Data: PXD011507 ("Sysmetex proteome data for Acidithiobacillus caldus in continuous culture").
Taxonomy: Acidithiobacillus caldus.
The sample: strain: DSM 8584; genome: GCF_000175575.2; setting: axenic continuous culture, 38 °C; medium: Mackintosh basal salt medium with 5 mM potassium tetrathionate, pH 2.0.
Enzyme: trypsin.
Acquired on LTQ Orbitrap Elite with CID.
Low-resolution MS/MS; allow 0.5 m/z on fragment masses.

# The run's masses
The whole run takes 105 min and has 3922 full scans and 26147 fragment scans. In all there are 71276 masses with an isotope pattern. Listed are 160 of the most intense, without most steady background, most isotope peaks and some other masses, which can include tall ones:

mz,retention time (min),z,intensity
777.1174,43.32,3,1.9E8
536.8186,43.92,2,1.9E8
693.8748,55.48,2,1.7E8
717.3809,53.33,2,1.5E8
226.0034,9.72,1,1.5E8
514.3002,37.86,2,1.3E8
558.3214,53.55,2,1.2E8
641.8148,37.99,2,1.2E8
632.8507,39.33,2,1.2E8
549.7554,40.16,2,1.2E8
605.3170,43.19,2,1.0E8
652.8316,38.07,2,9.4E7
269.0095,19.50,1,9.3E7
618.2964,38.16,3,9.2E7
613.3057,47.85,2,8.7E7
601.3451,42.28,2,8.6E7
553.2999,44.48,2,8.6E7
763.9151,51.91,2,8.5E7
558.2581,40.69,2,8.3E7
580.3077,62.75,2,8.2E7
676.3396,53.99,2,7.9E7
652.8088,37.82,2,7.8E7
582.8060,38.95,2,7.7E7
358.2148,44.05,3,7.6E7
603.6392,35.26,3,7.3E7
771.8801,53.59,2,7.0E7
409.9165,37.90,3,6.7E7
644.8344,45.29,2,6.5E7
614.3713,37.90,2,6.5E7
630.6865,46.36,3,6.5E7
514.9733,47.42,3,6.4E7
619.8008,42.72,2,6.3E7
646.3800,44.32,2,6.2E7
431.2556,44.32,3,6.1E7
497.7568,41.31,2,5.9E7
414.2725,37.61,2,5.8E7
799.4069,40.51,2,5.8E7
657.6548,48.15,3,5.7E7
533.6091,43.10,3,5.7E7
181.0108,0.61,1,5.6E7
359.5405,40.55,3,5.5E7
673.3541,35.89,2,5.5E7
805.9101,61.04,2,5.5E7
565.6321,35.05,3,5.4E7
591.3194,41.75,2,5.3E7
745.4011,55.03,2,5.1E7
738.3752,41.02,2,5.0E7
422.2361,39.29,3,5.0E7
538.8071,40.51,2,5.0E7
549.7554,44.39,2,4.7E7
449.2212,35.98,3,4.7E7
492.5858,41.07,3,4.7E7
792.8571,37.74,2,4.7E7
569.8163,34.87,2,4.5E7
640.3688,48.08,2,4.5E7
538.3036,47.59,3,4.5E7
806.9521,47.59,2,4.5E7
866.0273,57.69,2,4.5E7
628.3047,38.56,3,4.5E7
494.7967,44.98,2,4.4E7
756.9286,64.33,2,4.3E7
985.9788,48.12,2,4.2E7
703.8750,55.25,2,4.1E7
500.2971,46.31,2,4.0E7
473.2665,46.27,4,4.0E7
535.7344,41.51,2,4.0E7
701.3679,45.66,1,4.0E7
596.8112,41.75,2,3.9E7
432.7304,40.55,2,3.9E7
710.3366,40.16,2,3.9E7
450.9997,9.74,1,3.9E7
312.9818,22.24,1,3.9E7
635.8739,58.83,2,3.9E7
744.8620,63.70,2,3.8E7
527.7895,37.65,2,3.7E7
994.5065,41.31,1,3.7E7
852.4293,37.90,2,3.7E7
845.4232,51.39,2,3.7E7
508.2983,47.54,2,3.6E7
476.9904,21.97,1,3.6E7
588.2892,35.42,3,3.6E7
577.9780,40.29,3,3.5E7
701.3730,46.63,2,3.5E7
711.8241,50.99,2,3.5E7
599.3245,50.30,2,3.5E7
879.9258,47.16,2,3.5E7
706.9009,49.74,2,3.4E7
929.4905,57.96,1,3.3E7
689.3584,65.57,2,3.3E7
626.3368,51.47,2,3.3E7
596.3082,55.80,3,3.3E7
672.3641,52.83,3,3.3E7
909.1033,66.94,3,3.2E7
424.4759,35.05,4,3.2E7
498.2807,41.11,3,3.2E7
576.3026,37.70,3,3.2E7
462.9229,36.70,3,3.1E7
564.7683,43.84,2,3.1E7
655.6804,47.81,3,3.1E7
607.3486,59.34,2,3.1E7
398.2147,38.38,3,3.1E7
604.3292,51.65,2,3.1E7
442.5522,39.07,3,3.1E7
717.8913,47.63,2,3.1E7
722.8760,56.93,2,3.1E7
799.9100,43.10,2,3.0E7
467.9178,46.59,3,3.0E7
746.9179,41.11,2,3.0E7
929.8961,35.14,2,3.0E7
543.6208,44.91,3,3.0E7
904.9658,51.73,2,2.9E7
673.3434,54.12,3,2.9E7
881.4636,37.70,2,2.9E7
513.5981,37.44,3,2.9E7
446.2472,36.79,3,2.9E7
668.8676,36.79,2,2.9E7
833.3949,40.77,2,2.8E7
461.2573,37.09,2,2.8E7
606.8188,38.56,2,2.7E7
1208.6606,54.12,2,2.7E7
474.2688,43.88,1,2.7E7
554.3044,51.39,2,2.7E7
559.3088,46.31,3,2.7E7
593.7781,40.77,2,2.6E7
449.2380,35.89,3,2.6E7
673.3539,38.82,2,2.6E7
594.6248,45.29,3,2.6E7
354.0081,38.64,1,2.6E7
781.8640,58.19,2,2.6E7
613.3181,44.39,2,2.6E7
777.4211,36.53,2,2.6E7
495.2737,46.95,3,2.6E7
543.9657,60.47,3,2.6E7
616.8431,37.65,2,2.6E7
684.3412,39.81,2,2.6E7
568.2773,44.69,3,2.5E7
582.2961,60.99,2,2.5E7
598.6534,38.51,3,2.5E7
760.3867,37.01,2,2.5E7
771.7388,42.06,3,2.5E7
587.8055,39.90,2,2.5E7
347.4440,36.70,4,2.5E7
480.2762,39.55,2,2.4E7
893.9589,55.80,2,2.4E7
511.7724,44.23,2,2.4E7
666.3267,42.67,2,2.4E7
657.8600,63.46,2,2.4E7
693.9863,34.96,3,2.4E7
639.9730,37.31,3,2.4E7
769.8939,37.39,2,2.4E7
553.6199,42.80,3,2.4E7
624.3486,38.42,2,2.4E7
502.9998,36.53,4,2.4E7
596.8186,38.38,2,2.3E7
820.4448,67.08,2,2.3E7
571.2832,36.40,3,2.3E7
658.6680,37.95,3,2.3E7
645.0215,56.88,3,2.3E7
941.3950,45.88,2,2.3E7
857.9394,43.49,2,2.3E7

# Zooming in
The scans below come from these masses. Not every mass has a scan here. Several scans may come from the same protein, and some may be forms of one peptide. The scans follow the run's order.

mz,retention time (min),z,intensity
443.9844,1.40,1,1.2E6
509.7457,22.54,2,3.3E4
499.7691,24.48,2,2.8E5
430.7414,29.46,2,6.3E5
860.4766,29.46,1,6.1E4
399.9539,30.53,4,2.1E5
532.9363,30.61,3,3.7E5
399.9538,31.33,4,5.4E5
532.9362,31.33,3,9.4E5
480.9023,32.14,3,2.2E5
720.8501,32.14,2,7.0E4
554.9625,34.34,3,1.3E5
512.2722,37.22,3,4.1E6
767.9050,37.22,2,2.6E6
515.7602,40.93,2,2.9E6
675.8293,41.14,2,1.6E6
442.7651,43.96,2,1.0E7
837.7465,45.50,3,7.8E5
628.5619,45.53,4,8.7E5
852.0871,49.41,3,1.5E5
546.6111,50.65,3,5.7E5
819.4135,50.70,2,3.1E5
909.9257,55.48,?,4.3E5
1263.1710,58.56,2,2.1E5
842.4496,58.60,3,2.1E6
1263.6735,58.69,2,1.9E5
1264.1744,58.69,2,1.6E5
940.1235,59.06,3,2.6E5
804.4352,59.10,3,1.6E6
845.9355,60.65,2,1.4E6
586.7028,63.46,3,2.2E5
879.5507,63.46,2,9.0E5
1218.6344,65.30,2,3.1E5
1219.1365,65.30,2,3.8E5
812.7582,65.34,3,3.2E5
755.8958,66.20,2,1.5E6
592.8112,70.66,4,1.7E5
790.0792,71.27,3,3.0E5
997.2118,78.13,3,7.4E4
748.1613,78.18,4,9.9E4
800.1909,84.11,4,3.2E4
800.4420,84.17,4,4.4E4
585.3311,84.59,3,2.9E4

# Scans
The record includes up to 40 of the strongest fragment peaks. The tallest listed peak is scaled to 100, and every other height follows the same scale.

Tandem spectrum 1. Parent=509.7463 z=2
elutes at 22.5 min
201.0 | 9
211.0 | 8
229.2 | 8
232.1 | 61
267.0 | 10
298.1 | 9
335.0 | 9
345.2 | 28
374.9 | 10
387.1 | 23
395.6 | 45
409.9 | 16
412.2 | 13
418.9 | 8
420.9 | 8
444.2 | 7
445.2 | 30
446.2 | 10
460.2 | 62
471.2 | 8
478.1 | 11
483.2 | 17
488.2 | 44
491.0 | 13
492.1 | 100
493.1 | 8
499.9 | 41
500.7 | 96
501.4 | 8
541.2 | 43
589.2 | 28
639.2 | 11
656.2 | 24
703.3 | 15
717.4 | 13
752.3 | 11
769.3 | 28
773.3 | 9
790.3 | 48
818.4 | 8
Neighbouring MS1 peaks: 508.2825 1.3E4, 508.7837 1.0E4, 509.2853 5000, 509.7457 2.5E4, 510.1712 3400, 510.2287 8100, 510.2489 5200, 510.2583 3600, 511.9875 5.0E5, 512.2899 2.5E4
Fragment matches: 500.7 = parent-H2O²⁺ | 460.2 = y4 | 232.1 = y2 | 790.3 = y7 | 395.6 = y7²⁺ | 541.2 = b5-H2O | 445.2 = y8²⁺ | 589.2 = y5 | 769.3 = b7-H2O | 345.2 = y3 | 656.2 = b6-H2O | 703.3 = y6 | 412.2 = b4-H2O | 773.3 = y7-NH3 | 201.0 = a2 | 298.1 = b3-H2O | 229.2 = b2 | 211.0 = b2-H2O
Matches:
- EVSNEDIGR: 99%

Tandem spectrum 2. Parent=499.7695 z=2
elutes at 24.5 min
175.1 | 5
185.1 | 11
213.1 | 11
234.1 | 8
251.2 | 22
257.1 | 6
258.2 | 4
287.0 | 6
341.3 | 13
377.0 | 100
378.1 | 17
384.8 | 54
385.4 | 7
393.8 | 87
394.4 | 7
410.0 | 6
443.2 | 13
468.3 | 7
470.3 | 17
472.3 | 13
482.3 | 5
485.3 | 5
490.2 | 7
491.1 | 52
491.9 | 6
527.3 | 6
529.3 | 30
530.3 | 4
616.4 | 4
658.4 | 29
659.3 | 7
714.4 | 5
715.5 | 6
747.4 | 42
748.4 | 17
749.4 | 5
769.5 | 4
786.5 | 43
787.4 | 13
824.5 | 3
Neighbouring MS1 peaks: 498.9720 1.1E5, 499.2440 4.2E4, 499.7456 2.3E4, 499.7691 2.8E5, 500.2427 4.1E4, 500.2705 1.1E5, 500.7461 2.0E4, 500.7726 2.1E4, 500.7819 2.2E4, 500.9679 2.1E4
Fragment matches: 393.8 = y7²⁺ | 384.8 = y7-H2O²⁺ | 491.1 = parent-H2O²⁺ | 786.5 = y7 | 529.3 = y5 | 658.4 = y6 | 470.3 = b4 | 472.3 = y4 | 341.3 = b3 | 443.2 = y8²⁺ | 787.4 = y7+i | 185.1 = a2 | 213.1 = b2 | 659.3 = y6+i | 527.3 = b5 | 175.1 = y1 | 530.3 = y5+i | 769.5 = y7-NH3 | 824.5 = b8
Matches:
- LVQEGPAER: 99%

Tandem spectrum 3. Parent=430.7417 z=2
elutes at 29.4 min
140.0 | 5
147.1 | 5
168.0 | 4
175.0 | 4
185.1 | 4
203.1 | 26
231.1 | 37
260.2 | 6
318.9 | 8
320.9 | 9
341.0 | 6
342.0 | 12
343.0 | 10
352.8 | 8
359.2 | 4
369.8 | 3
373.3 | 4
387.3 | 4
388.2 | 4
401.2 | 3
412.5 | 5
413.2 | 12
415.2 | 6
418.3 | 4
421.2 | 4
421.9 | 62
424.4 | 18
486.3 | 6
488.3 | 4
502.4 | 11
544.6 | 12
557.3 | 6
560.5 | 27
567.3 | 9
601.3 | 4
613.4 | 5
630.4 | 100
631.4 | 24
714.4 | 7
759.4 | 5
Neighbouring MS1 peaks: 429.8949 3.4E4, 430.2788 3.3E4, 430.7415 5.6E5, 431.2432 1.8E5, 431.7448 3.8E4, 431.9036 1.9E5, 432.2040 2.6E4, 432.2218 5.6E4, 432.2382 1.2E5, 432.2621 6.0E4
Fragment matches: 630.4 = y5 | 421.9 = parent-H2O²⁺ | 231.1 = b2 | 203.1 = a2 | 631.4 = y5+i | 342.0 = b3-NH3 | 502.4 = y4 | 714.4 = b6 | 260.2 = y2 | 613.4 = y5-NH3 | 147.1 = y1 | 759.4 = y6 | 373.3 = y3 | 601.3 = b5 | 488.3 = b4 | 359.2 = b3
Matches:
- TEQELLK: 99%

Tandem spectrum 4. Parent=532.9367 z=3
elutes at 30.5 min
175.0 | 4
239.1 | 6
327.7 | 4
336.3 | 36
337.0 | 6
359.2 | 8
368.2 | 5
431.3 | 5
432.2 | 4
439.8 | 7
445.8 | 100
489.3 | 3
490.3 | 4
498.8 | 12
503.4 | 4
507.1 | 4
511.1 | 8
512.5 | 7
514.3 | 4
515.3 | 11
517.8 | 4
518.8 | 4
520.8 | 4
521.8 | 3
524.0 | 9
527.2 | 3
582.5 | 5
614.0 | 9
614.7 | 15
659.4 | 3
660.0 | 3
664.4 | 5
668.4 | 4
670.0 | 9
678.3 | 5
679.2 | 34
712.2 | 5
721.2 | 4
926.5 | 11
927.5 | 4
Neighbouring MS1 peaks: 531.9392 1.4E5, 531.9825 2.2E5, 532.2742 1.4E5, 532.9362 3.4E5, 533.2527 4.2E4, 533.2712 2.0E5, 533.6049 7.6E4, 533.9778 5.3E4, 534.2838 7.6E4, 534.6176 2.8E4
Fragment matches: 445.8 = y12³⁺ | 336.3 = y6²⁺ or a3 | 926.5 = b8 | 511.1 = y9²⁺ | 512.5 = b9²⁺ | 927.5 = b8+i | 175.0 = y1
Matches:
- FDTGRGYEPAATRR: 90%

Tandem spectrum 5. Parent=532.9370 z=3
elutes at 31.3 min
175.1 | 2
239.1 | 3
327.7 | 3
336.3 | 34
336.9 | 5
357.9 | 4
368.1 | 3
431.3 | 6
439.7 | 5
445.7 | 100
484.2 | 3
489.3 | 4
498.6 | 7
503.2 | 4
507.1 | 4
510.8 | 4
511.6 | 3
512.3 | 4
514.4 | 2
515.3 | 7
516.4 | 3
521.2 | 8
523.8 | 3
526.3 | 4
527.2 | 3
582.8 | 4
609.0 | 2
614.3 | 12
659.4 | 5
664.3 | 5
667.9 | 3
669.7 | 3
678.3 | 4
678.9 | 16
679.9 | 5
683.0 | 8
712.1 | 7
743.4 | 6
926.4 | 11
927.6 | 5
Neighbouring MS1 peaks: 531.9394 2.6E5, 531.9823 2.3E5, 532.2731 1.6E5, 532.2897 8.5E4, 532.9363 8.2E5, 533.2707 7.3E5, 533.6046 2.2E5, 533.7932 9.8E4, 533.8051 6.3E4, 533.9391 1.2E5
The same precursor as scan 4. Recurring here: scan 4's b8, b9²⁺, y1, y9²⁺ and y12³⁺.
Fragment matches: 445.7 = y12³⁺ | 336.3 = a3 or y6²⁺ | 926.4 = b8 | 927.6 = b8+i | 510.8 = y9²⁺ | 512.3 = b9²⁺ | 667.9 = y12²⁺ | 175.1 = y1
Matches:
- FDTGRGYEPAATRR: 99%

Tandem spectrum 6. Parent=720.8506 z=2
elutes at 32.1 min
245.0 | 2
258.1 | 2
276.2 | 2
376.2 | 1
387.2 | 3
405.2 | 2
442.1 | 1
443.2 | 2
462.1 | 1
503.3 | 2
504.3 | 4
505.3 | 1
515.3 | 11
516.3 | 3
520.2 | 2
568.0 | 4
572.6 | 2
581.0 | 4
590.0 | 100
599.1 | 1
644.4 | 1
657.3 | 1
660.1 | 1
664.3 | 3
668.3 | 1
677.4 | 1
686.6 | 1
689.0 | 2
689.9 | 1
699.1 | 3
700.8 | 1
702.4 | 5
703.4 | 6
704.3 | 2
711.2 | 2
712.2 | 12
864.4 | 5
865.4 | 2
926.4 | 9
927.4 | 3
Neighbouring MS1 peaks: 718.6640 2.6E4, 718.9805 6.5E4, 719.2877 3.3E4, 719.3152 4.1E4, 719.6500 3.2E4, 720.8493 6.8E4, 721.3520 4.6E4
Fragment matches: 590.0 = y11²⁺ | 515.3 = y5 | 926.4 = b8 | 864.4 = y8 | 927.4 = b8+i | 516.3 = y5+i | 258.1 = y2-H2O | 276.2 = y2 | 865.4 = y8+i
Matches:
- FDTGRGYEPAATR: 90%

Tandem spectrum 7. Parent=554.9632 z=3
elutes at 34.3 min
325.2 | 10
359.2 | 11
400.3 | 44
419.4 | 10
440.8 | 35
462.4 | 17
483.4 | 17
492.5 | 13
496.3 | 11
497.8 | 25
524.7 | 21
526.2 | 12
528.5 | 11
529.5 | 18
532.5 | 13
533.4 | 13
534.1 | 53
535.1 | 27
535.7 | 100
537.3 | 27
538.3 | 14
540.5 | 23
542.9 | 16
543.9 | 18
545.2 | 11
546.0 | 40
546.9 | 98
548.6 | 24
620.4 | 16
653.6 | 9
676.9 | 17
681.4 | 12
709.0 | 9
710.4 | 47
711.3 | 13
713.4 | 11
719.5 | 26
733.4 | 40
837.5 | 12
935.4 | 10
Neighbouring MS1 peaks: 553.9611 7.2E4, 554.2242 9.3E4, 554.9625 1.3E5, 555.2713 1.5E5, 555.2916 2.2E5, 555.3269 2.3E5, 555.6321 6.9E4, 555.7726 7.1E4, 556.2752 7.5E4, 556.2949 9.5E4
Fragment matches: 400.3 = b4 | 532.5 = y10²⁺ | 681.4 = y6 | 837.5 = y8 | 713.4 = b7 | 359.2 = y3 | 496.3 = y4 | 419.4 = y8²⁺
Matches:
- GGREAEIIGVGQHPSR: 90%

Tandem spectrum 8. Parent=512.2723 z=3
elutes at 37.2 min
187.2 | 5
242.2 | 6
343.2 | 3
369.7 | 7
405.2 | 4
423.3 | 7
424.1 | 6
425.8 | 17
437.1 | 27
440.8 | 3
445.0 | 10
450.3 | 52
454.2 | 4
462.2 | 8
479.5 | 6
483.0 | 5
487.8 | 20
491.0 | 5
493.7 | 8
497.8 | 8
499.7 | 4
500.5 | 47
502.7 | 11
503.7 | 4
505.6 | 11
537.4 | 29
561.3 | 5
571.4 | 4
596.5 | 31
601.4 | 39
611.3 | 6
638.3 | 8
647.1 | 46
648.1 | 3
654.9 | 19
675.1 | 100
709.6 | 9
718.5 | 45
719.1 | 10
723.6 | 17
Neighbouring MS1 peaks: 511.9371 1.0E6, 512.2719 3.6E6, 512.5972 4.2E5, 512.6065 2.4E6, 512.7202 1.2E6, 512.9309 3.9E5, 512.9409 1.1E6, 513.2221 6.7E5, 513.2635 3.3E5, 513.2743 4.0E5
Fragment matches: 675.1 = y11²⁺ | 450.3 = y11³⁺ | 718.5 = y12²⁺ | 601.4 = y10²⁺ | 537.4 = y9²⁺ | 487.8 = y8²⁺ | 502.7 = b9²⁺ | 709.6 = y12-H2O²⁺ | 462.2 = b4 | 423.3 = y7²⁺ | 561.3 = b5 | 187.2 = b2
Matches:
- VSFQVESARVEQR: 99%

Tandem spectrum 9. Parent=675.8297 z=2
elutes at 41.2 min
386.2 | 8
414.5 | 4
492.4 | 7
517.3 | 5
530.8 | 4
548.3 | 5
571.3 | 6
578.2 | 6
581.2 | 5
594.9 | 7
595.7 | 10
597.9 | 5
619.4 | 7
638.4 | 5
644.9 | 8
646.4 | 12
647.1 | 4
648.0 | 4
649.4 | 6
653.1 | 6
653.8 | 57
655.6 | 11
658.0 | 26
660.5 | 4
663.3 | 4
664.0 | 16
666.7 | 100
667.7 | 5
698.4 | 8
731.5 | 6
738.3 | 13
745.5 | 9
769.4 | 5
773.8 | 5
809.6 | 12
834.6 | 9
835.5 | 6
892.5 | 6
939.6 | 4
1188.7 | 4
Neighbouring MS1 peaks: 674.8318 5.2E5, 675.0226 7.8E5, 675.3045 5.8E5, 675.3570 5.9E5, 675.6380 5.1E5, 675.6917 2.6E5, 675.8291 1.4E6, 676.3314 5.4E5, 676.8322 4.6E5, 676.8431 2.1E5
Fragment matches: 666.7 = parent-H2O²⁺ | 646.4 = y6 | 745.5 = y7 | 834.6 = b8 | 386.2 = y4 | 892.5 = y8 | 835.5 = b8+i | 517.3 = y5
Matches:
- QGATTFVEMGPGR: 90%

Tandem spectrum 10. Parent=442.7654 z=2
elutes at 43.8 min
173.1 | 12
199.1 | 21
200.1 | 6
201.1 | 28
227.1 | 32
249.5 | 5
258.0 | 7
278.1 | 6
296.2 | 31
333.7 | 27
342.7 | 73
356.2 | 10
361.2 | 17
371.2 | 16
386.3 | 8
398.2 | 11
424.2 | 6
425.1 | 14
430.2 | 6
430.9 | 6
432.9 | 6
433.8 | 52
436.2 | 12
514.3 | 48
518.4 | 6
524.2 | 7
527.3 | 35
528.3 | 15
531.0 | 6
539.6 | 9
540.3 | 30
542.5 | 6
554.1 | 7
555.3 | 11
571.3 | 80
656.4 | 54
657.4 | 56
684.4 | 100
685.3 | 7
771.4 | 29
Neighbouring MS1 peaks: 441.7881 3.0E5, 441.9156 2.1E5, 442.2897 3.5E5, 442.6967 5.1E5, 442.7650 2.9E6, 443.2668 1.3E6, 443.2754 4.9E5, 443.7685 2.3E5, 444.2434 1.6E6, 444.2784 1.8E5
Fragment matches: 684.4 = y6 | 571.3 = y5 | 342.7 = y6²⁺ | 433.8 = parent-H2O²⁺ | 514.3 = y4 | 296.2 = b3-H2O | 771.4 = y7 | 201.1 = b2 | 333.7 = y6-H2O²⁺ | 371.2 = b4 | 173.1 = a2 | 386.3 = y7²⁺ | 685.3 = y6+i
Matches:
- ISLGPLER: 80%
- none of these: 20%

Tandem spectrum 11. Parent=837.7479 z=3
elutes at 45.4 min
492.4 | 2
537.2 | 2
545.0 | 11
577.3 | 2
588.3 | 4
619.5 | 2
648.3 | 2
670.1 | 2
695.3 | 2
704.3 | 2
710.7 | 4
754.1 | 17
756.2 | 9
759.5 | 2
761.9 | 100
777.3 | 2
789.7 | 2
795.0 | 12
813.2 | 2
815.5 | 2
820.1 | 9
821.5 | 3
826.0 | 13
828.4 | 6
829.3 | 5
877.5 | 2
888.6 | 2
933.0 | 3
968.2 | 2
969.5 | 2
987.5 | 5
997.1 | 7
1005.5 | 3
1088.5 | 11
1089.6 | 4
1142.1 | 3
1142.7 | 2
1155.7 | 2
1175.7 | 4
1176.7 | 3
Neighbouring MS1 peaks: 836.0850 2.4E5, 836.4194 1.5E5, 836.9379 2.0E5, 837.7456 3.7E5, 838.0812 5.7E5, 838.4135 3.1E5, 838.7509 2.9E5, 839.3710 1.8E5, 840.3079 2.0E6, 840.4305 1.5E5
Fragment matches: 761.9 = y23³⁺ | 754.1 = y14²⁺ | 795.0 = y24³⁺ | 1088.5 = y10 | 545.0 = y10²⁺ | 1089.6 = y10+i | 1175.7 = y11 | 1142.1 = y23²⁺ | 1176.7 = y11+i | 1005.5 = b11 | 670.1 = y12²⁺ | 1155.7 = b13-H2O
Matches:
- EVPGHGAAQSAPAYSPGGHYLAFAR: 90%

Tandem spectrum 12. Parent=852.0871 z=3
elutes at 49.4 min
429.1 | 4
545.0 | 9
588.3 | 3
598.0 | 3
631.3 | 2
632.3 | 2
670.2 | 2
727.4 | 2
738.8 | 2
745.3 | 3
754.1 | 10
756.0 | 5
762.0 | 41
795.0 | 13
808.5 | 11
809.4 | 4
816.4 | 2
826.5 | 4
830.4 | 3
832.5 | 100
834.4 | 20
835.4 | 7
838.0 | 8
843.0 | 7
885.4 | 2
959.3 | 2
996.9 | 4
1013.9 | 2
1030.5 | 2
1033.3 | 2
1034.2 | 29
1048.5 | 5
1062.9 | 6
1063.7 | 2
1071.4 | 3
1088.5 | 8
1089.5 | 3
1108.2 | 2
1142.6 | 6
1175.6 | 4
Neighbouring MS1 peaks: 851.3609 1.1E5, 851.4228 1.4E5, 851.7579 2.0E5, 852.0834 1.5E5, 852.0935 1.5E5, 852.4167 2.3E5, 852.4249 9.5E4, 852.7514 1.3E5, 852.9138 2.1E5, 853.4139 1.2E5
Fragment matches: 832.5 = y16²⁺ | 762.0 = y23³⁺ | 795.0 = y24³⁺ | 754.1 = y14²⁺ | 545.0 = y10²⁺ | 1088.5 = y10 | 1048.5 = b11 | 1175.6 = y11 | 1089.5 = y10+i | 588.3 = y11²⁺ | 1030.5 = b11-H2O
Matches:
- [+43.0058]-EVPGHGAAQSAPAYSPGGHYLAFAR: 30%
- none of these: 70%

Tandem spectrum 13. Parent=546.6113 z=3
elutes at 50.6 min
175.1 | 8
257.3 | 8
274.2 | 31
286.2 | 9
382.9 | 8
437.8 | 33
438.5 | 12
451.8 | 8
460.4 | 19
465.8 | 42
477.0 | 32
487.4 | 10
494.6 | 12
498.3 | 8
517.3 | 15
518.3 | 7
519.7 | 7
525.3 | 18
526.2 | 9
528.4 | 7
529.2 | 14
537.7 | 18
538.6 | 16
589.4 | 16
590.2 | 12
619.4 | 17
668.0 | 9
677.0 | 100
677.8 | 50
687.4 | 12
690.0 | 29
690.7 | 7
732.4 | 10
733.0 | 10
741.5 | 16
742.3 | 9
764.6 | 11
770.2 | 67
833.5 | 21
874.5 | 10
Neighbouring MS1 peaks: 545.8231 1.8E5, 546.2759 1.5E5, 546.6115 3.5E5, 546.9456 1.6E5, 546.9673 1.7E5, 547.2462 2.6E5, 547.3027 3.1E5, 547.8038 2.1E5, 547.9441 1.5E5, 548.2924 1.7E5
Fragment matches: 677.0 = y12²⁺ | 770.2 = y14²⁺ | 437.8 = y8²⁺ | 274.2 = y2 | 460.4 = y4 | 525.3 = b10²⁺ | 619.4 = y11-H2O²⁺ | 589.4 = y5 | 741.5 = y13²⁺ | 494.6 = y9²⁺ | 764.6 = b7 | 732.4 = b14²⁺ or y13-H2O²⁺ | 874.5 = y8 | 668.0 = y12-H2O²⁺ | 286.2 = b3 | 175.1 = y1 | 257.3 = y2-NH3 | 382.9 = b7²⁺
Matches:
- VGEPMHLPGMESVVR: 99%

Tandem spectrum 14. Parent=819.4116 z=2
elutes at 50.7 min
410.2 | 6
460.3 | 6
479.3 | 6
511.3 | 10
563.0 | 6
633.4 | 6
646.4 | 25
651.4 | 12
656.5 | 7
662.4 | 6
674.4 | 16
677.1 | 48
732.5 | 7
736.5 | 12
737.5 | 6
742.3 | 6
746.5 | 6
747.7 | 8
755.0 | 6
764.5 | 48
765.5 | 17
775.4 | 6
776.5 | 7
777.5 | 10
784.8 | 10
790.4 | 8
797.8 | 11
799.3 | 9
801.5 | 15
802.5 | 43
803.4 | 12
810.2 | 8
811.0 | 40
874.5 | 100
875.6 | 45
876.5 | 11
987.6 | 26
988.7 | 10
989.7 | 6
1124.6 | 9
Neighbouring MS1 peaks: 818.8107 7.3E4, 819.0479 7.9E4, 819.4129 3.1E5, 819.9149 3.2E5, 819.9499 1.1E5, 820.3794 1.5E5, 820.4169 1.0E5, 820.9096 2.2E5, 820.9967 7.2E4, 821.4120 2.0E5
The same neutral mass as scan 13, in a different charge state and at about the same time. The peaks in common include that scan's b7, y4, y8 and y12²⁺.
Fragment matches: 874.5 = y8 | 764.5 = b7 | 677.1 = y12²⁺ | 875.6 = y8+i | 987.6 = y9 | 765.5 = b7+i | 651.4 = b6 | 736.5 = a7 | 988.7 = y9+i | 777.5 = y7 | 1124.6 = y10 | 563.0 = y10²⁺ | 460.3 = y4 | 633.4 = b6-H2O | 746.5 = b7-H2O
Matches:
- VGEPMHLPGMESVVR: 99%

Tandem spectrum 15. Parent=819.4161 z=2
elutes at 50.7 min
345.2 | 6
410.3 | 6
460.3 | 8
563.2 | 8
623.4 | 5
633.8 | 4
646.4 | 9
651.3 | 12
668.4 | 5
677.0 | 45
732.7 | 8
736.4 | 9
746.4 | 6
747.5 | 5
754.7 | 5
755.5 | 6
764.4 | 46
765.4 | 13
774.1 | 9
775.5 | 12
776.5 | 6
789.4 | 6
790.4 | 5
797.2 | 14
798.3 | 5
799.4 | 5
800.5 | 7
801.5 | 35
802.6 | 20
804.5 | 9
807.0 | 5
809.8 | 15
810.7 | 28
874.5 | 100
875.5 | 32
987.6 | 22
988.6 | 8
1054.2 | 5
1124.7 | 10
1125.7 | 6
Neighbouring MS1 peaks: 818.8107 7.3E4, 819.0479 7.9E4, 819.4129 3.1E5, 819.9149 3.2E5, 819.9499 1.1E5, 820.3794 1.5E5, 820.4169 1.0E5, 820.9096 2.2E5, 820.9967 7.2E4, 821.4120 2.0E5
The same neutral mass as scan 13, at another charge and at about the same time. Shared peaks include scan 13's b7, y4, y8 and y12²⁺.
Fragment matches: 874.5 = y8 | 764.4 = b7 | 677.0 = y12²⁺ | 875.5 = y8+i | 810.7 = parent-H2O²⁺ | 987.6 = y9 | 765.4 = b7+i | 651.3 = b6 | 1124.7 = y10 | 736.4 = a7 | 988.6 = y9+i | 732.7 = b14²⁺ or y13-H2O²⁺ | 460.3 = y4 | 746.4 = b7-H2O | 1125.7 = y10+i | 623.4 = a6
Matches:
- VGEPMHLPGMESVVR: 99%

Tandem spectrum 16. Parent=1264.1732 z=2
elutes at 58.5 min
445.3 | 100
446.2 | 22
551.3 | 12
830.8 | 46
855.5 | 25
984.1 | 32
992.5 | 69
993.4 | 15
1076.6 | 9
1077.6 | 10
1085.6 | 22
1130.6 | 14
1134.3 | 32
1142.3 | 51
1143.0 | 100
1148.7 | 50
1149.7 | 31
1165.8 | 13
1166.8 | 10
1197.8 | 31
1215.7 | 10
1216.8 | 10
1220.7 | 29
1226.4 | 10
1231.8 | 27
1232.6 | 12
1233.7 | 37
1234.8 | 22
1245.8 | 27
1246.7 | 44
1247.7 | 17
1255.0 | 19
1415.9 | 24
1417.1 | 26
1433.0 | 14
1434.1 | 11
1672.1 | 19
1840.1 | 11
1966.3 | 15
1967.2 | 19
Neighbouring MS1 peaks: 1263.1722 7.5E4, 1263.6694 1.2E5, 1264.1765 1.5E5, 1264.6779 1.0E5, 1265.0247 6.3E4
Fragment matches: 1143.0 = y22²⁺ | 445.3 = y5 | 992.5 = y20²⁺ | 1148.7 = y12-NH3 | 830.8 = y17²⁺ | 984.1 = b18²⁺ | 1197.8 = b22²⁺ | 1149.7 = y12-NH3+i | 1245.8 = b11-NH3 | 855.5 = y9 | 1415.9 = y15-NH3 | 1085.6 = y21²⁺ | 446.2 = y5+i | 1672.1 = b15 | 1255.0 = parent-H2O²⁺ | 1966.3 = y20-H2O | 1433.0 = y15 | 1165.8 = y12 | 1840.1 = a17 | 1434.1 = y15+i | 1226.4 = b23²⁺ | 1166.8 = y12+i | 1077.6 = b9-NH3 | 1076.6 = b9-H2O
Matches:
- IENWPPEN[+0.9840]LPAVPGRPVVDVGRGG with an M+1 precursor: 75%
- IEN[+0.9840]WPPENLPAVPGRPVVDVGRGG with an M+1 precursor: 15%
- none of these: 10%

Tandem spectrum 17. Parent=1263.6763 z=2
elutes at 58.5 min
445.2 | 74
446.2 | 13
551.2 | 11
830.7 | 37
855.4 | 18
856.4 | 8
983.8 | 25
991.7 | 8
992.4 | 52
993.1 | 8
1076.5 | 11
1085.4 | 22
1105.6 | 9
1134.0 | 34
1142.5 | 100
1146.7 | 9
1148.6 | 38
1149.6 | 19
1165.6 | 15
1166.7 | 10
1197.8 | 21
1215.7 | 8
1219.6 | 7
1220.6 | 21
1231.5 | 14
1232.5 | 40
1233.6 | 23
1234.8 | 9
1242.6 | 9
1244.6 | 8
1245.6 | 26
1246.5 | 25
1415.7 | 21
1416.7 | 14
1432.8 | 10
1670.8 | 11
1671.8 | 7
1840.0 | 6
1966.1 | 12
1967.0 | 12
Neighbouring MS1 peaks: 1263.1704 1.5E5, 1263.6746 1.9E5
Fragment matches: 1142.5 = y22²⁺ | 445.2 = y5 | 992.4 = y20²⁺ | 1148.6 = y12-NH3 | 830.7 = y17²⁺ | 1085.4 = y21²⁺ | 1415.7 = y15-NH3 | 1149.6 = y12-NH3+i | 855.4 = y9 | 1165.6 = y12 | 1416.7 = y15-NH3+i | 446.2 = y5+i | 1966.1 = b18 | 1967.0 = b18+i | 1076.5 = b9-NH3 | 1670.8 = b15 | 1432.8 = y15 | 1166.7 = y12+i | 1244.6 = b11-NH3 | 856.4 = y9+i | 1671.8 = b15+i
Matches:
- IENWPPENLPAVPGRPVVDVGRGG with an M+1 precursor: 55%
- IENWPPEN[+0.9840]LPAVPGRPVVDVGRGG: 20%
- IEN[+0.9840]WPPENLPAVPGRPVVDVGRGG: 15%
The 1 Da shift has two readings: isotope or deamidation.

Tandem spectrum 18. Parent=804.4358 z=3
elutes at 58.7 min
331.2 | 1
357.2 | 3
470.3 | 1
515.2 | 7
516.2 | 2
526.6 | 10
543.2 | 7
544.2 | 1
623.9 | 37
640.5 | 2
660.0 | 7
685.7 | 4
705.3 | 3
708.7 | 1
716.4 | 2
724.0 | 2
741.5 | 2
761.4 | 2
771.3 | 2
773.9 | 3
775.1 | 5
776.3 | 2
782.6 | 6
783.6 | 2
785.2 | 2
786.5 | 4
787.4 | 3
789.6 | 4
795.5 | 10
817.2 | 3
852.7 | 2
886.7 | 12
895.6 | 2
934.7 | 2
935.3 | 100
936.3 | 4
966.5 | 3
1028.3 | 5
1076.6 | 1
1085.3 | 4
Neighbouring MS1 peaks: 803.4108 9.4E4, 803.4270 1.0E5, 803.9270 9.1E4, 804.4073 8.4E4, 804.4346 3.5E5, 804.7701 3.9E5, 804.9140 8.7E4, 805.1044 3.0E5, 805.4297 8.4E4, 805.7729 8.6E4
Fragment matches: 935.3 = y18²⁺ | 623.9 = y18³⁺ | 886.7 = y17²⁺ | 526.6 = y10²⁺ | 660.0 = y13²⁺ | 543.2 = b4 | 515.2 = a4 | 1028.3 = y19²⁺ | 1085.3 = y20²⁺ | 357.2 = b3 | 640.5 = b5 | 724.0 = y20³⁺ | 544.2 = b4+i
Matches:
- IENWPPENLPAVPGRPVVDVGR: 90%

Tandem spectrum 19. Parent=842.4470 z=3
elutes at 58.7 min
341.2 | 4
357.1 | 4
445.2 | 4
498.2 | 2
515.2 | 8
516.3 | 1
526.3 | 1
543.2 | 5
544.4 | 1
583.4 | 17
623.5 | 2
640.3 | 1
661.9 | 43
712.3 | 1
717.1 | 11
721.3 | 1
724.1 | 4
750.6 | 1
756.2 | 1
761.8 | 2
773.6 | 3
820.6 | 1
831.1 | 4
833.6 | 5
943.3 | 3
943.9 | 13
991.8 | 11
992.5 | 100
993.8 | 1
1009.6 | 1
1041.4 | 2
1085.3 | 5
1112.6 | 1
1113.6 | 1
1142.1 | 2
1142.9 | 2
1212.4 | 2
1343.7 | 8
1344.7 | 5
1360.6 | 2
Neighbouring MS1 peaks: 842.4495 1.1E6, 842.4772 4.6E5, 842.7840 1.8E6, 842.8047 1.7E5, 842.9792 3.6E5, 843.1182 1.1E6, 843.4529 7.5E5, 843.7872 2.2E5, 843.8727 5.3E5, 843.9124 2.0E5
Compared with scan 18, this peptide measures about 114.03 Da heavier. The peaks in common include that scan's b3. Shifted by that mass, divided by the ion's charge: scan 18's y10²⁺ to 583.4 (y12²⁺ here), y13²⁺ to 717.1 (y15²⁺ here), y17²⁺ to 943.9 (y19²⁺ here), y18²⁺ to 992.5 (y20²⁺ here), y18³⁺ to 661.9 (y20³⁺ here).
Fragment matches: 992.5 = y20²⁺ | 661.9 = y20³⁺ | 583.4 = y12²⁺ | 943.9 = y19²⁺ | 717.1 = y15²⁺ | 515.2 = a4 | 1343.7 = b12-NH3 | 1344.7 = b12-NH3+i | 1085.3 = y21²⁺ | 357.1 = b3 | 445.2 = y5 | 773.6 = y16²⁺ | 1142.1 = y22²⁺ | 761.8 = y22³⁺ | 1041.4 = b19²⁺ | 1360.6 = b12
Matches:
- IENWPPENLPAVPGRPVVDVGRGG: 90%

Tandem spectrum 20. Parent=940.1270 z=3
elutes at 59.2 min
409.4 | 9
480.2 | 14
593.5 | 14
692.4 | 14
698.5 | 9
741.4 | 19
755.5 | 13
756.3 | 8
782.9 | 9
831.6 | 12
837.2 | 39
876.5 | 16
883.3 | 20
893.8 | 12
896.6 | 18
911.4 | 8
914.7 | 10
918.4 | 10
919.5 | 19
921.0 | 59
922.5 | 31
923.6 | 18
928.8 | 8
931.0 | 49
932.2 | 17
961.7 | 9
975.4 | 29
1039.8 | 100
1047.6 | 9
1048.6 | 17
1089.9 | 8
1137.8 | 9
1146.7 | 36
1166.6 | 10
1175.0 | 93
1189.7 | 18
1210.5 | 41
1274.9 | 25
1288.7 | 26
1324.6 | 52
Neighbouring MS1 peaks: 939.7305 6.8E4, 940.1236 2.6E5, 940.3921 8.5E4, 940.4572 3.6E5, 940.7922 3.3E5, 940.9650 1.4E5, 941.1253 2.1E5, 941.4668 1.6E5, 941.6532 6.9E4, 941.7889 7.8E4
Fragment matches: no ion series assigned
Matches: not identified

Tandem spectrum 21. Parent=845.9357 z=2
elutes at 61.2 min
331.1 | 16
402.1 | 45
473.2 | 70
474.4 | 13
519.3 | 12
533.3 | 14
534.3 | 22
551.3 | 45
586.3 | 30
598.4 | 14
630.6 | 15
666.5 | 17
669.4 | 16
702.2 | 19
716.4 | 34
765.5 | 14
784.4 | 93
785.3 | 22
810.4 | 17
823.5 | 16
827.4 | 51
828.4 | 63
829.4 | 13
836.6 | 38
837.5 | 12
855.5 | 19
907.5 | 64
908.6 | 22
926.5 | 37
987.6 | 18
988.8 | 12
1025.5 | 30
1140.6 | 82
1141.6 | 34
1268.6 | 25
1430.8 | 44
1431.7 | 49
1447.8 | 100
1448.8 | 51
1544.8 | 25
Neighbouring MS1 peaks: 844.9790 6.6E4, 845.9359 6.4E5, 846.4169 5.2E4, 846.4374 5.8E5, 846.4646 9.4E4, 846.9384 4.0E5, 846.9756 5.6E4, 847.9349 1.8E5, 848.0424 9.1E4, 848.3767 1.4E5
Fragment matches: no ion series assigned
Matches: no confident match

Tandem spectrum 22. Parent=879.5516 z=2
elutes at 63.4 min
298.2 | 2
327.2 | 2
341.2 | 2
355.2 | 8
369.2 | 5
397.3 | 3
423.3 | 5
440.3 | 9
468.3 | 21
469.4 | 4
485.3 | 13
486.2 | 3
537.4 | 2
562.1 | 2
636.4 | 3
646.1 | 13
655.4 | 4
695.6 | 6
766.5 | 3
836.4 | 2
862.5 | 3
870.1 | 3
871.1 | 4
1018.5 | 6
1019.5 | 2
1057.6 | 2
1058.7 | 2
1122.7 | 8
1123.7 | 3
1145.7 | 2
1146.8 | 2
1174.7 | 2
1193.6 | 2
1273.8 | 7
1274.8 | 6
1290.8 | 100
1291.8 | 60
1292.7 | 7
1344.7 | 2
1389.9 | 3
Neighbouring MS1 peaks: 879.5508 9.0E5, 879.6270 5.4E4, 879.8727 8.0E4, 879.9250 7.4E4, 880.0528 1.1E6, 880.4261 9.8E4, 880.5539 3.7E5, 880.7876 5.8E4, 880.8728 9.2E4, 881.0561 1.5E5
Fragment matches: 1290.8 = y13 | 1291.8 = y13+i | 468.3 = b5 | 485.3 = y4 | 646.1 = y13²⁺ | 440.3 = a5 | 1122.7 = y11 | 1273.8 = b14 | 695.6 = y14²⁺ | 1274.8 = b14+i | 369.2 = b4 | 469.4 = b5+i | 655.4 = y6 | 636.4 = b7 | 1123.7 = y11+i | 486.2 = y4+i | 1389.9 = y14 | 766.5 = y16²⁺ | 298.2 = b3 | 562.1 = y11²⁺ | 341.2 = a4 | 537.4 = a6 | 1174.7 = b13
Matches:
- LLAAVPAPVATVAVPIQK: 99%

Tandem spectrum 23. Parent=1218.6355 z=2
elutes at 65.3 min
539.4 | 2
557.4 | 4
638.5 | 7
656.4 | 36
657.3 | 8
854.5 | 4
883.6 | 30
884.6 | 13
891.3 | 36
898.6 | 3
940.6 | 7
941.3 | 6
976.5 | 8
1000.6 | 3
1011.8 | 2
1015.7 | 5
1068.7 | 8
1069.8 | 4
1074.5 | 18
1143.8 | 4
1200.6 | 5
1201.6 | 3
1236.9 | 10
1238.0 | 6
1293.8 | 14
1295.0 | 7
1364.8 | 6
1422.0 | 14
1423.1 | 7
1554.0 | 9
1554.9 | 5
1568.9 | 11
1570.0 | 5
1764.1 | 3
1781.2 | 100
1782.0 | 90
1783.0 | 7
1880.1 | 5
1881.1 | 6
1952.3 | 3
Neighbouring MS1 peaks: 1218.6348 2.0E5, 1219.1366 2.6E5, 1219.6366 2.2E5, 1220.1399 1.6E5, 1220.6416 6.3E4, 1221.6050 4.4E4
Fragment matches: 1781.2 = y18 | 1782.0 = y18+i | 891.3 = y18²⁺ | 656.4 = b7 | 883.6 = y8 | 1074.5 = y22²⁺ | 1293.8 = y13 | 1422.0 = y15 | 884.6 = y8+i | 1568.9 = y16 | 1236.9 = y12 | 1554.0 = b17 | 1068.7 = y10 | 657.3 = b7+i | 940.6 = y19²⁺ | 1423.1 = y15+i | 1295.0 = y13+i | 1238.0 = y12+i | 1881.1 = y19+i | 1364.8 = y14 | 1880.1 = y19 | 1554.9 = b17+i | 1015.7 = b10 | 1200.6 = b13 | 1570.0 = y16+i | 1069.8 = y10+i | 557.4 = b6 | 1201.6 = b13+i | 1764.1 = y18-NH3 | 539.4 = b6-H2O | 1011.8 = y9
Matches:
- SSDPVAVPDFGAGPAGQPSIAQIVR: 99%

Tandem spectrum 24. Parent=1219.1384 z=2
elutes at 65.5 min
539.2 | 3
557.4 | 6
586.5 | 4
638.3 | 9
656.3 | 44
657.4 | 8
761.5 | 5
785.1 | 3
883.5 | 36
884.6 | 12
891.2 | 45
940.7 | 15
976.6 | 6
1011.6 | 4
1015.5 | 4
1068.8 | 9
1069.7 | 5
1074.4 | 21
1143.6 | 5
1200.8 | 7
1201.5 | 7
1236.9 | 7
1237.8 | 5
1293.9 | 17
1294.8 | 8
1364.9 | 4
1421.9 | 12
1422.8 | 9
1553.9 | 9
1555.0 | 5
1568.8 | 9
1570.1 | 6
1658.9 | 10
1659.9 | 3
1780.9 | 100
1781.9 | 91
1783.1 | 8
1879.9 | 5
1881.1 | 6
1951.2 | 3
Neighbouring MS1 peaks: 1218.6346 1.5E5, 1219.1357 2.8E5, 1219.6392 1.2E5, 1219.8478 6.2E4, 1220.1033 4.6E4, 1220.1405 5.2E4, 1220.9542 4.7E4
Fragment matches: 1780.9 = y18 | 1781.9 = y18+i | 891.2 = y18²⁺ | 656.3 = b7 | 883.5 = y8 | 1074.4 = y22²⁺ | 1293.9 = y13 | 940.7 = y19²⁺ | 884.6 = y8+i | 1421.9 = y15 | 1068.8 = y10 | 638.3 = b7-H2O or y13-H2O²⁺ | 1422.8 = y15+i | 1553.9 = b17 | 1568.8 = y16 | 657.4 = b7+i | 1294.8 = y13+i | 1236.9 = y12 | 1200.8 = b13 | 557.4 = b6 | 1555.0 = b17+i | 1143.6 = b12 | 1237.8 = y12+i | 1069.7 = y10+i | 1015.5 = b10 | 586.5 = y5 | 1011.6 = y9 | 1364.9 = y14 | 1951.2 = y20 | 785.1 = y16²⁺
Matches:
- SSDPVAVPDFGAGPAGQPSIAQIVR with an M+1 precursor: 99%

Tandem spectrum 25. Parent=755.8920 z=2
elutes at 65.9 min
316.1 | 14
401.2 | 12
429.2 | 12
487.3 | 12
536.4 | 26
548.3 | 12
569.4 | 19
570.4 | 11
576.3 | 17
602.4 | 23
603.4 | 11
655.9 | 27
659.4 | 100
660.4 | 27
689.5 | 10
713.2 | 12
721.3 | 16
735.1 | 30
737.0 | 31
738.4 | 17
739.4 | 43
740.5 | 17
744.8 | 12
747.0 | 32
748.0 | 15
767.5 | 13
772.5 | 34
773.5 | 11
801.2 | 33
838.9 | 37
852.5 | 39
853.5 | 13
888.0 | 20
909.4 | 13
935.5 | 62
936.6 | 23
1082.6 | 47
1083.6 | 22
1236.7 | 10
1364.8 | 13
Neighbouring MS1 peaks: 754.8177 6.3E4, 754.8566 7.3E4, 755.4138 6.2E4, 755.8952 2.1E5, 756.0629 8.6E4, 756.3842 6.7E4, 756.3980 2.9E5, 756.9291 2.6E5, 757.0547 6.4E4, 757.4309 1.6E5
Fragment matches: 659.4 = y6 | 935.5 = y8 | 1082.6 = y9 | 739.4 = b6 | 852.5 = b7 | 772.5 = y7 | 747.0 = parent-H2O²⁺ | 660.4 = y6+i | 655.9 = y11²⁺ | 602.4 = y5 | 936.6 = y8+i | 1083.6 = y9+i | 740.5 = b6+i | 576.3 = b5 | 721.3 = b6-H2O | 316.1 = b3 | 1364.8 = b12 | 909.4 = b8 | 853.5 = b7+i | 401.2 = a4 | 548.3 = a5 | 429.2 = b4 | 487.3 = y4 | 603.4 = y5+i | 773.5 = y7+i | 1236.7 = b11
Matches:
- AEDIFYIGDLVQK: 90%

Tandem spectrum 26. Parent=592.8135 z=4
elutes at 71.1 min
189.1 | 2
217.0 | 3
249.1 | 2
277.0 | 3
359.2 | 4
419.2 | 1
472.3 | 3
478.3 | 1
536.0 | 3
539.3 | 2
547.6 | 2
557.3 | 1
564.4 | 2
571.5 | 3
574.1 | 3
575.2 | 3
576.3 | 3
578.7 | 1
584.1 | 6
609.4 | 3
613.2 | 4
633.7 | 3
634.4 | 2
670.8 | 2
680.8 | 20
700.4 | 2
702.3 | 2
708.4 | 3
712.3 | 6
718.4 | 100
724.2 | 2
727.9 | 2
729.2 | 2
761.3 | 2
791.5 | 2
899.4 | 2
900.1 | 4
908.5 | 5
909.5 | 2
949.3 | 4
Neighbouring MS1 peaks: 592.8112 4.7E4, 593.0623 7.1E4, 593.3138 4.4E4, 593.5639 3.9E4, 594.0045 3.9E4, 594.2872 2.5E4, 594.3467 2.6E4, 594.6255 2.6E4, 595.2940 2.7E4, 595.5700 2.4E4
Fragment matches: 718.4 = y18³⁺ | 680.8 = y17³⁺ | 949.3 = b16²⁺ | 359.2 = y3 | 613.2 = y15³⁺ | 472.3 = y4 | 571.5 = y5 | 217.0 = b2 | 899.4 = b15²⁺
Matches:
- SEISDLLRPEHYDLEVLSPR: 99%

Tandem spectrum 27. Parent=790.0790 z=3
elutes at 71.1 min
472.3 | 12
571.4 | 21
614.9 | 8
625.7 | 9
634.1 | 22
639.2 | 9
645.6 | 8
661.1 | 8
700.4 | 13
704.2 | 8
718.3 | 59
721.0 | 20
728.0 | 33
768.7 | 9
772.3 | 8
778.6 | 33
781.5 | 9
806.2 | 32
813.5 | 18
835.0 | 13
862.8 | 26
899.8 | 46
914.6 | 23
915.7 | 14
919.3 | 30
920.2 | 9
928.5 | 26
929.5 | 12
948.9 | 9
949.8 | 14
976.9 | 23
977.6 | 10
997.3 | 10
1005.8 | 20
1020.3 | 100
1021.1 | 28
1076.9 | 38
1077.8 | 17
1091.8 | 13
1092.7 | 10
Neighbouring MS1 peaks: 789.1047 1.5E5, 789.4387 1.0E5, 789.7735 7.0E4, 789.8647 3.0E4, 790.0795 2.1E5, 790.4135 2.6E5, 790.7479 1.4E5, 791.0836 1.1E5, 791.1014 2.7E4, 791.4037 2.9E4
The same neutral mass as scan 26, in a different charge state and at about the same time. The peaks in common include that scan's b15²⁺, b16²⁺, y4, y5 and y18³⁺.
Fragment matches: 1020.3 = y17²⁺ | 718.3 = y18³⁺ | 899.8 = b15²⁺ | 1076.9 = y18²⁺ | 728.0 = y12²⁺ | 778.6 = b13²⁺ | 806.2 = y13²⁺ | 919.3 = y15²⁺ | 862.8 = y14²⁺ | 928.5 = y8 | 914.6 = b8 | 571.4 = y5 | 1005.8 = b17²⁺ | 721.0 = b12²⁺ | 813.5 = y7 | 915.7 = b8+i | 835.0 = b14²⁺ | 700.4 = y6 | 929.5 = y8+i | 472.3 = y4 | 948.9 = b16²⁺ | 614.9 = y10²⁺
Matches:
- SEISDLLRPEHYDLEVLSPR: 99%

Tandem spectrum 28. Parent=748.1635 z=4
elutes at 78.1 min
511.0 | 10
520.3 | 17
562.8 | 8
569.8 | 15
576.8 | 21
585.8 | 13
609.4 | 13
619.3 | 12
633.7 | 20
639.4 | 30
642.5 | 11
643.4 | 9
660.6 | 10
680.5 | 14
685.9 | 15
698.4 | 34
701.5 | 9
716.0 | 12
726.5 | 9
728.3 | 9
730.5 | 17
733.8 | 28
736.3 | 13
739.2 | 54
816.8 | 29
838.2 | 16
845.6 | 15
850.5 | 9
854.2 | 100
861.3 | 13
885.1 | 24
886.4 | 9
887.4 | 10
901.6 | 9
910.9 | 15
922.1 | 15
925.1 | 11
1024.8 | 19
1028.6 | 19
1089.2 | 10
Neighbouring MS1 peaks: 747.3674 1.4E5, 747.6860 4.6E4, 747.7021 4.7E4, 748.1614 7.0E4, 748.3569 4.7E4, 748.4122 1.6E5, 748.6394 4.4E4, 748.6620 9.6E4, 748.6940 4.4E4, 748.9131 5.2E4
Fragment matches: 854.2 = y15²⁺ | 885.1 = y24³⁺ | 1024.8 = y18²⁺ | 730.5 = y6 | 845.6 = y7 | 910.9 = y16²⁺ | 585.8 = b11²⁺ | 642.5 = b12²⁺ | 1089.2 = y19²⁺
Matches:
- EAHAAPVHEDLLPLLARPVDDLELTVR: 90%

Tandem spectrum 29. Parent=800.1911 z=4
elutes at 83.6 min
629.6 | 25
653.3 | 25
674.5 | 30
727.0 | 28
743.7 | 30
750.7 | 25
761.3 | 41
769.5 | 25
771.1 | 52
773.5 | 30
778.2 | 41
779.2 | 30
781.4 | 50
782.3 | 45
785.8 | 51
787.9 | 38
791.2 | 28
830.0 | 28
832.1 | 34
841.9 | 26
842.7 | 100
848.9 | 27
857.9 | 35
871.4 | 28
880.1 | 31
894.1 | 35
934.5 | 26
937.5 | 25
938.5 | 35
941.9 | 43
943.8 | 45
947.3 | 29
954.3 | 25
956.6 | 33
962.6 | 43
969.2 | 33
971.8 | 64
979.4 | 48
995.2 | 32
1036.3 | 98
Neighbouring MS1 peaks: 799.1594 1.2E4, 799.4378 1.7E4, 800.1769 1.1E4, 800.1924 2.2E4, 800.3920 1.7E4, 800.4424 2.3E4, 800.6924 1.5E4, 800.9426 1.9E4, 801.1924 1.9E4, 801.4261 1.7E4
Fragment matches: 1036.3 = b21²⁺ | 943.8 = b19²⁺ | 894.1 = b18²⁺ | 773.5 = y7 | 674.5 = y6 | 934.5 = b19-H2O²⁺ | 629.6 = b19³⁺ | 653.3 = b20³⁺ or a7 | 937.5 = b28³⁺
Matches:
- RGPGLVTGADIIAEHGIEVANPEQVIATLTR: 90%

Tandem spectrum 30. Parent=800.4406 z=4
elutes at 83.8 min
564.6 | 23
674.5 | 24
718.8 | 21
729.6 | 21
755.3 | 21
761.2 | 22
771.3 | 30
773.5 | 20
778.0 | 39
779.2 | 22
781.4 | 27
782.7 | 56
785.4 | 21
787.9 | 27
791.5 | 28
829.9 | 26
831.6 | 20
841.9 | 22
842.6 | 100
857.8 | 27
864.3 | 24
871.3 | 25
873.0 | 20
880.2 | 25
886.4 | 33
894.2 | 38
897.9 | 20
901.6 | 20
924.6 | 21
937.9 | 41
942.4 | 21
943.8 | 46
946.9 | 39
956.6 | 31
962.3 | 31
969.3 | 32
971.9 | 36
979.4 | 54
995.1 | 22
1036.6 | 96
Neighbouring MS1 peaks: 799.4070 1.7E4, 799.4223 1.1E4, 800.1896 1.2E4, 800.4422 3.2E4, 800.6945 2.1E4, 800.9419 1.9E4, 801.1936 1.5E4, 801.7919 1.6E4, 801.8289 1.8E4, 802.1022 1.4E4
Fragment matches: 979.4 = b20²⁺ | 943.8 = b19²⁺ | 894.2 = b18²⁺ | 829.9 = b17²⁺ | 674.5 = y6 | 564.6 = y10²⁺ | 924.6 = b10 or y17²⁺ | 773.5 = y7 | 901.6 = y8
Matches:
- RGPGLVTGADIIAEHGIEVANPEQVIATLTR with an M+1 precursor: 25%
- RGPGLVTGADIIAEHGIEVAN[+0.9840]PEQVIATLTR: 20%
- R[+0.9840]GPGLVTGADIIAEHGIEVANPEQVIATLTR: 15%
- none of these: 40%

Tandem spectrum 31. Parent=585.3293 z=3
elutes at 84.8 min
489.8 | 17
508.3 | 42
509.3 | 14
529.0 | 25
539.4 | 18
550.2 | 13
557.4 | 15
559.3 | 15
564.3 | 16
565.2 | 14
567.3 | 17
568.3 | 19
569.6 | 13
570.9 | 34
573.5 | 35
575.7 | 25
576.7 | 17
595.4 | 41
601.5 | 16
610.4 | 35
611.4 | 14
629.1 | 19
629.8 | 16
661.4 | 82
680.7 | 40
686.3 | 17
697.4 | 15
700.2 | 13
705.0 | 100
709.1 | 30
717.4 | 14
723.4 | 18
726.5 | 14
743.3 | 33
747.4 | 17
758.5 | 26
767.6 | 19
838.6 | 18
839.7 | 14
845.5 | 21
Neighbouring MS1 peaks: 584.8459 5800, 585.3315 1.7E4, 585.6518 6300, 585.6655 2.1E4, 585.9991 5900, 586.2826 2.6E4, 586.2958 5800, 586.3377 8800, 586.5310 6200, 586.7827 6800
Fragment matches: 508.3 = y4 | 595.4 = y5 | 610.4 = b6 | 743.3 = y14²⁺ | 758.5 = y6 | 845.5 = y7 | 723.4 = b7 | 838.6 = b8 | 539.4 = b5 | 509.3 = y4+i | 611.4 = b6+i
Matches:
- RIGVLALDASYSPVHR: 99%

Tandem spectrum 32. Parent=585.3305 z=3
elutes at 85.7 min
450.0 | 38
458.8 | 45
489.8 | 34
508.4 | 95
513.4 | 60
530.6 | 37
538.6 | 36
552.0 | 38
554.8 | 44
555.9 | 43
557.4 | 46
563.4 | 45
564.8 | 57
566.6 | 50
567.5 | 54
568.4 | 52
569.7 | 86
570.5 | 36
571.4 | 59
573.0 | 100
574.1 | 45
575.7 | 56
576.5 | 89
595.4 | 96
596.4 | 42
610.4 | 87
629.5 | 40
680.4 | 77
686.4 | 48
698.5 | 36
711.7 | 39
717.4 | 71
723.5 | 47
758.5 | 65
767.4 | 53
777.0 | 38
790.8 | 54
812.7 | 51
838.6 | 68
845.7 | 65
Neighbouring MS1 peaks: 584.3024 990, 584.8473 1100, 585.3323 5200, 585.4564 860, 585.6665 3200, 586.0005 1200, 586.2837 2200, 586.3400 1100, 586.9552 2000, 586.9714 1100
Same precursor as scan 31. Recurring here: that scan's b6, b7, b8, y4, y5, y6 and y7.
Fragment matches: 573.0 = y10²⁺ | 595.4 = y5 | 508.4 = y4 | 610.4 = b6 | 838.6 = b8 | 758.5 = y6 | 845.7 = y7 | 790.8 = b15²⁺ | 723.5 = b7 | 458.8 = y8²⁺ | 596.4 = y5+i
Matches:
- RIGVLALDASYSPVHR: 99%

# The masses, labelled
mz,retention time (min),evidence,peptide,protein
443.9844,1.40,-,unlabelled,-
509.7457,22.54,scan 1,EVSNEDIGR,ftsA
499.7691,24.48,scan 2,LVQEGPAER,Malonyl CoA-acyl carrier protein transacylase (A0A1E7YRI7)
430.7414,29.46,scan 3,TEQELLK,rpoA
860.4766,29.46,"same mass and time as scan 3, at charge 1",TEQELLK,rpoA
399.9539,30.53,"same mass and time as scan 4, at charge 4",FDTGRGYEPAATRR,rpoA
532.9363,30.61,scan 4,FDTGRGYEPAATRR,rpoA
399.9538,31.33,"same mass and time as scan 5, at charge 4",FDTGRGYEPAATRR,rpoA
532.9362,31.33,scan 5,FDTGRGYEPAATRR,rpoA
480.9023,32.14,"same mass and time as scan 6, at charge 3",FDTGRGYEPAATR,rpoA
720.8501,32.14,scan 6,FDTGRGYEPAATR,rpoA
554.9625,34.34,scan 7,GGREAEIIGVGQHPSR,ftsA
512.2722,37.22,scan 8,VSFQVESARVEQR,rpoA
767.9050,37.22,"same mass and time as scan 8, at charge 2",VSFQVESARVEQR,rpoA
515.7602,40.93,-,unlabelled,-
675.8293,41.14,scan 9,QGATTFVEMGPGR,Malonyl CoA-acyl carrier protein transacylase (A0A1E7YRI7)
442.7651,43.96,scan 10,ISLGPLER (uncertain),"rpoA, if the peptide is right"
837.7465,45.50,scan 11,EVPGHGAAQSAPAYSPGGHYLAFAR,Tol-Pal system beta propeller repeat protein TolB (A0A1E7YVF3)
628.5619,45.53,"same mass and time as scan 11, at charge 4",EVPGHGAAQSAPAYSPGGHYLAFAR,Tol-Pal system beta propeller repeat protein TolB (A0A1E7YVF3)
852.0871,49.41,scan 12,[+43.0058]-EVPGHGAAQSAPAYSPGGHYLAFAR (only a guess),"Tol-Pal system beta propeller repeat protein TolB (A0A1E7YVF3), if the peptide is right"
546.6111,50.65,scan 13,VGEPMHLPGMESVVR,ftsA
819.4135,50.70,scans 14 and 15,VGEPMHLPGMESVVR,ftsA
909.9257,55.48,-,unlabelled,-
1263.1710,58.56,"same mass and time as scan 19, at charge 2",IENWPPENLPAVPGRPVVDVGRGG,rpoA
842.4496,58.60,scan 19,IENWPPENLPAVPGRPVVDVGRGG,rpoA
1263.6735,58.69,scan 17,IENWPPENLPAVPGRPVVDVGRGG with an M+1 precursor (uncertain),rpoA
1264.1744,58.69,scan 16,IENWPPEN[+0.9840]LPAVPGRPVVDVGRGG with an M+1 precursor (uncertain),rpoA
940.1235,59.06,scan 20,unlabelled,-
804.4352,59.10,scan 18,IENWPPENLPAVPGRPVVDVGR,rpoA
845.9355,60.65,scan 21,unlabelled,-
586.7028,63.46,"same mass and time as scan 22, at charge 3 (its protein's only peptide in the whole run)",LLAAVPAPVATVAVPIQK,kdsB (rests on one peptide)
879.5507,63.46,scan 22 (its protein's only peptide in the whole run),LLAAVPAPVATVAVPIQK,kdsB (rests on one peptide)
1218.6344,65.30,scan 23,SSDPVAVPDFGAGPAGQPSIAQIVR,Tol-Pal system beta propeller repeat protein TolB (A0A1E7YVF3)
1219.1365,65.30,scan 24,SSDPVAVPDFGAGPAGQPSIAQIVR with an M+1 precursor,Tol-Pal system beta propeller repeat protein TolB (A0A1E7YVF3)
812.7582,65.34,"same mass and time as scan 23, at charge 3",SSDPVAVPDFGAGPAGQPSIAQIVR,Tol-Pal system beta propeller repeat protein TolB (A0A1E7YVF3)
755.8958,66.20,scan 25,AEDIFYIGDLVQK,rpoA
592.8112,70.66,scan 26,SEISDLLRPEHYDLEVLSPR,rpoA
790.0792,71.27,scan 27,SEISDLLRPEHYDLEVLSPR,rpoA
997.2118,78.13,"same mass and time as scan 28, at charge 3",EAHAAPVHEDLLPLLARPVDDLELTVR,rpoA
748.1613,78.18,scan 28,EAHAAPVHEDLLPLLARPVDDLELTVR,rpoA
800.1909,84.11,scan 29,RGPGLVTGADIIAEHGIEVANPEQVIATLTR,rpoA
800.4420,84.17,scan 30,RGPGLVTGADIIAEHGIEVANPEQVIATLTR with an M+1 precursor (only a guess),"rpoA, if the peptide is right"
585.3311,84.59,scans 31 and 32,RIGVLALDASYSPVHR,rpoA

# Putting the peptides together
- Scans 1, 7, 13, 14 and 15: 3 peptides of Cell division protein FtsA (ftsA, A0A1E7YTM9). These scans cover residues 28-43, 102-110 and 350-364 of its 424 residues.
- Scans 2 and 9: 2 peptides of Malonyl CoA-acyl carrier protein transacylase (BAE27_00500, A0A1E7YRI7). These scans cover residues 30-38 and 250-262 of its 294 residues.
- Scans 3, 4, 5, 6, 8, 16, 17, 18, 19, 25, 26, 27, 28, 29, 31 and 32: 11 peptides of DNA-directed RNA polymerase subunit alpha (rpoA, A0A1E7YTV7). These scans cover residues 2-21, 104-134, 144-157, 163-191, 237-263, 270-289 and 316-339 of its 339 residues. Scans 10 and 30 may belong here too.
- Scans 11, 23 and 24: 2 peptides of Tol-Pal system beta propeller repeat protein TolB (BAE27_11600, A0A1E7YVF3). These scans cover residues 31-55 and 228-252 of its 419 residues. Scan 12 may belong here too.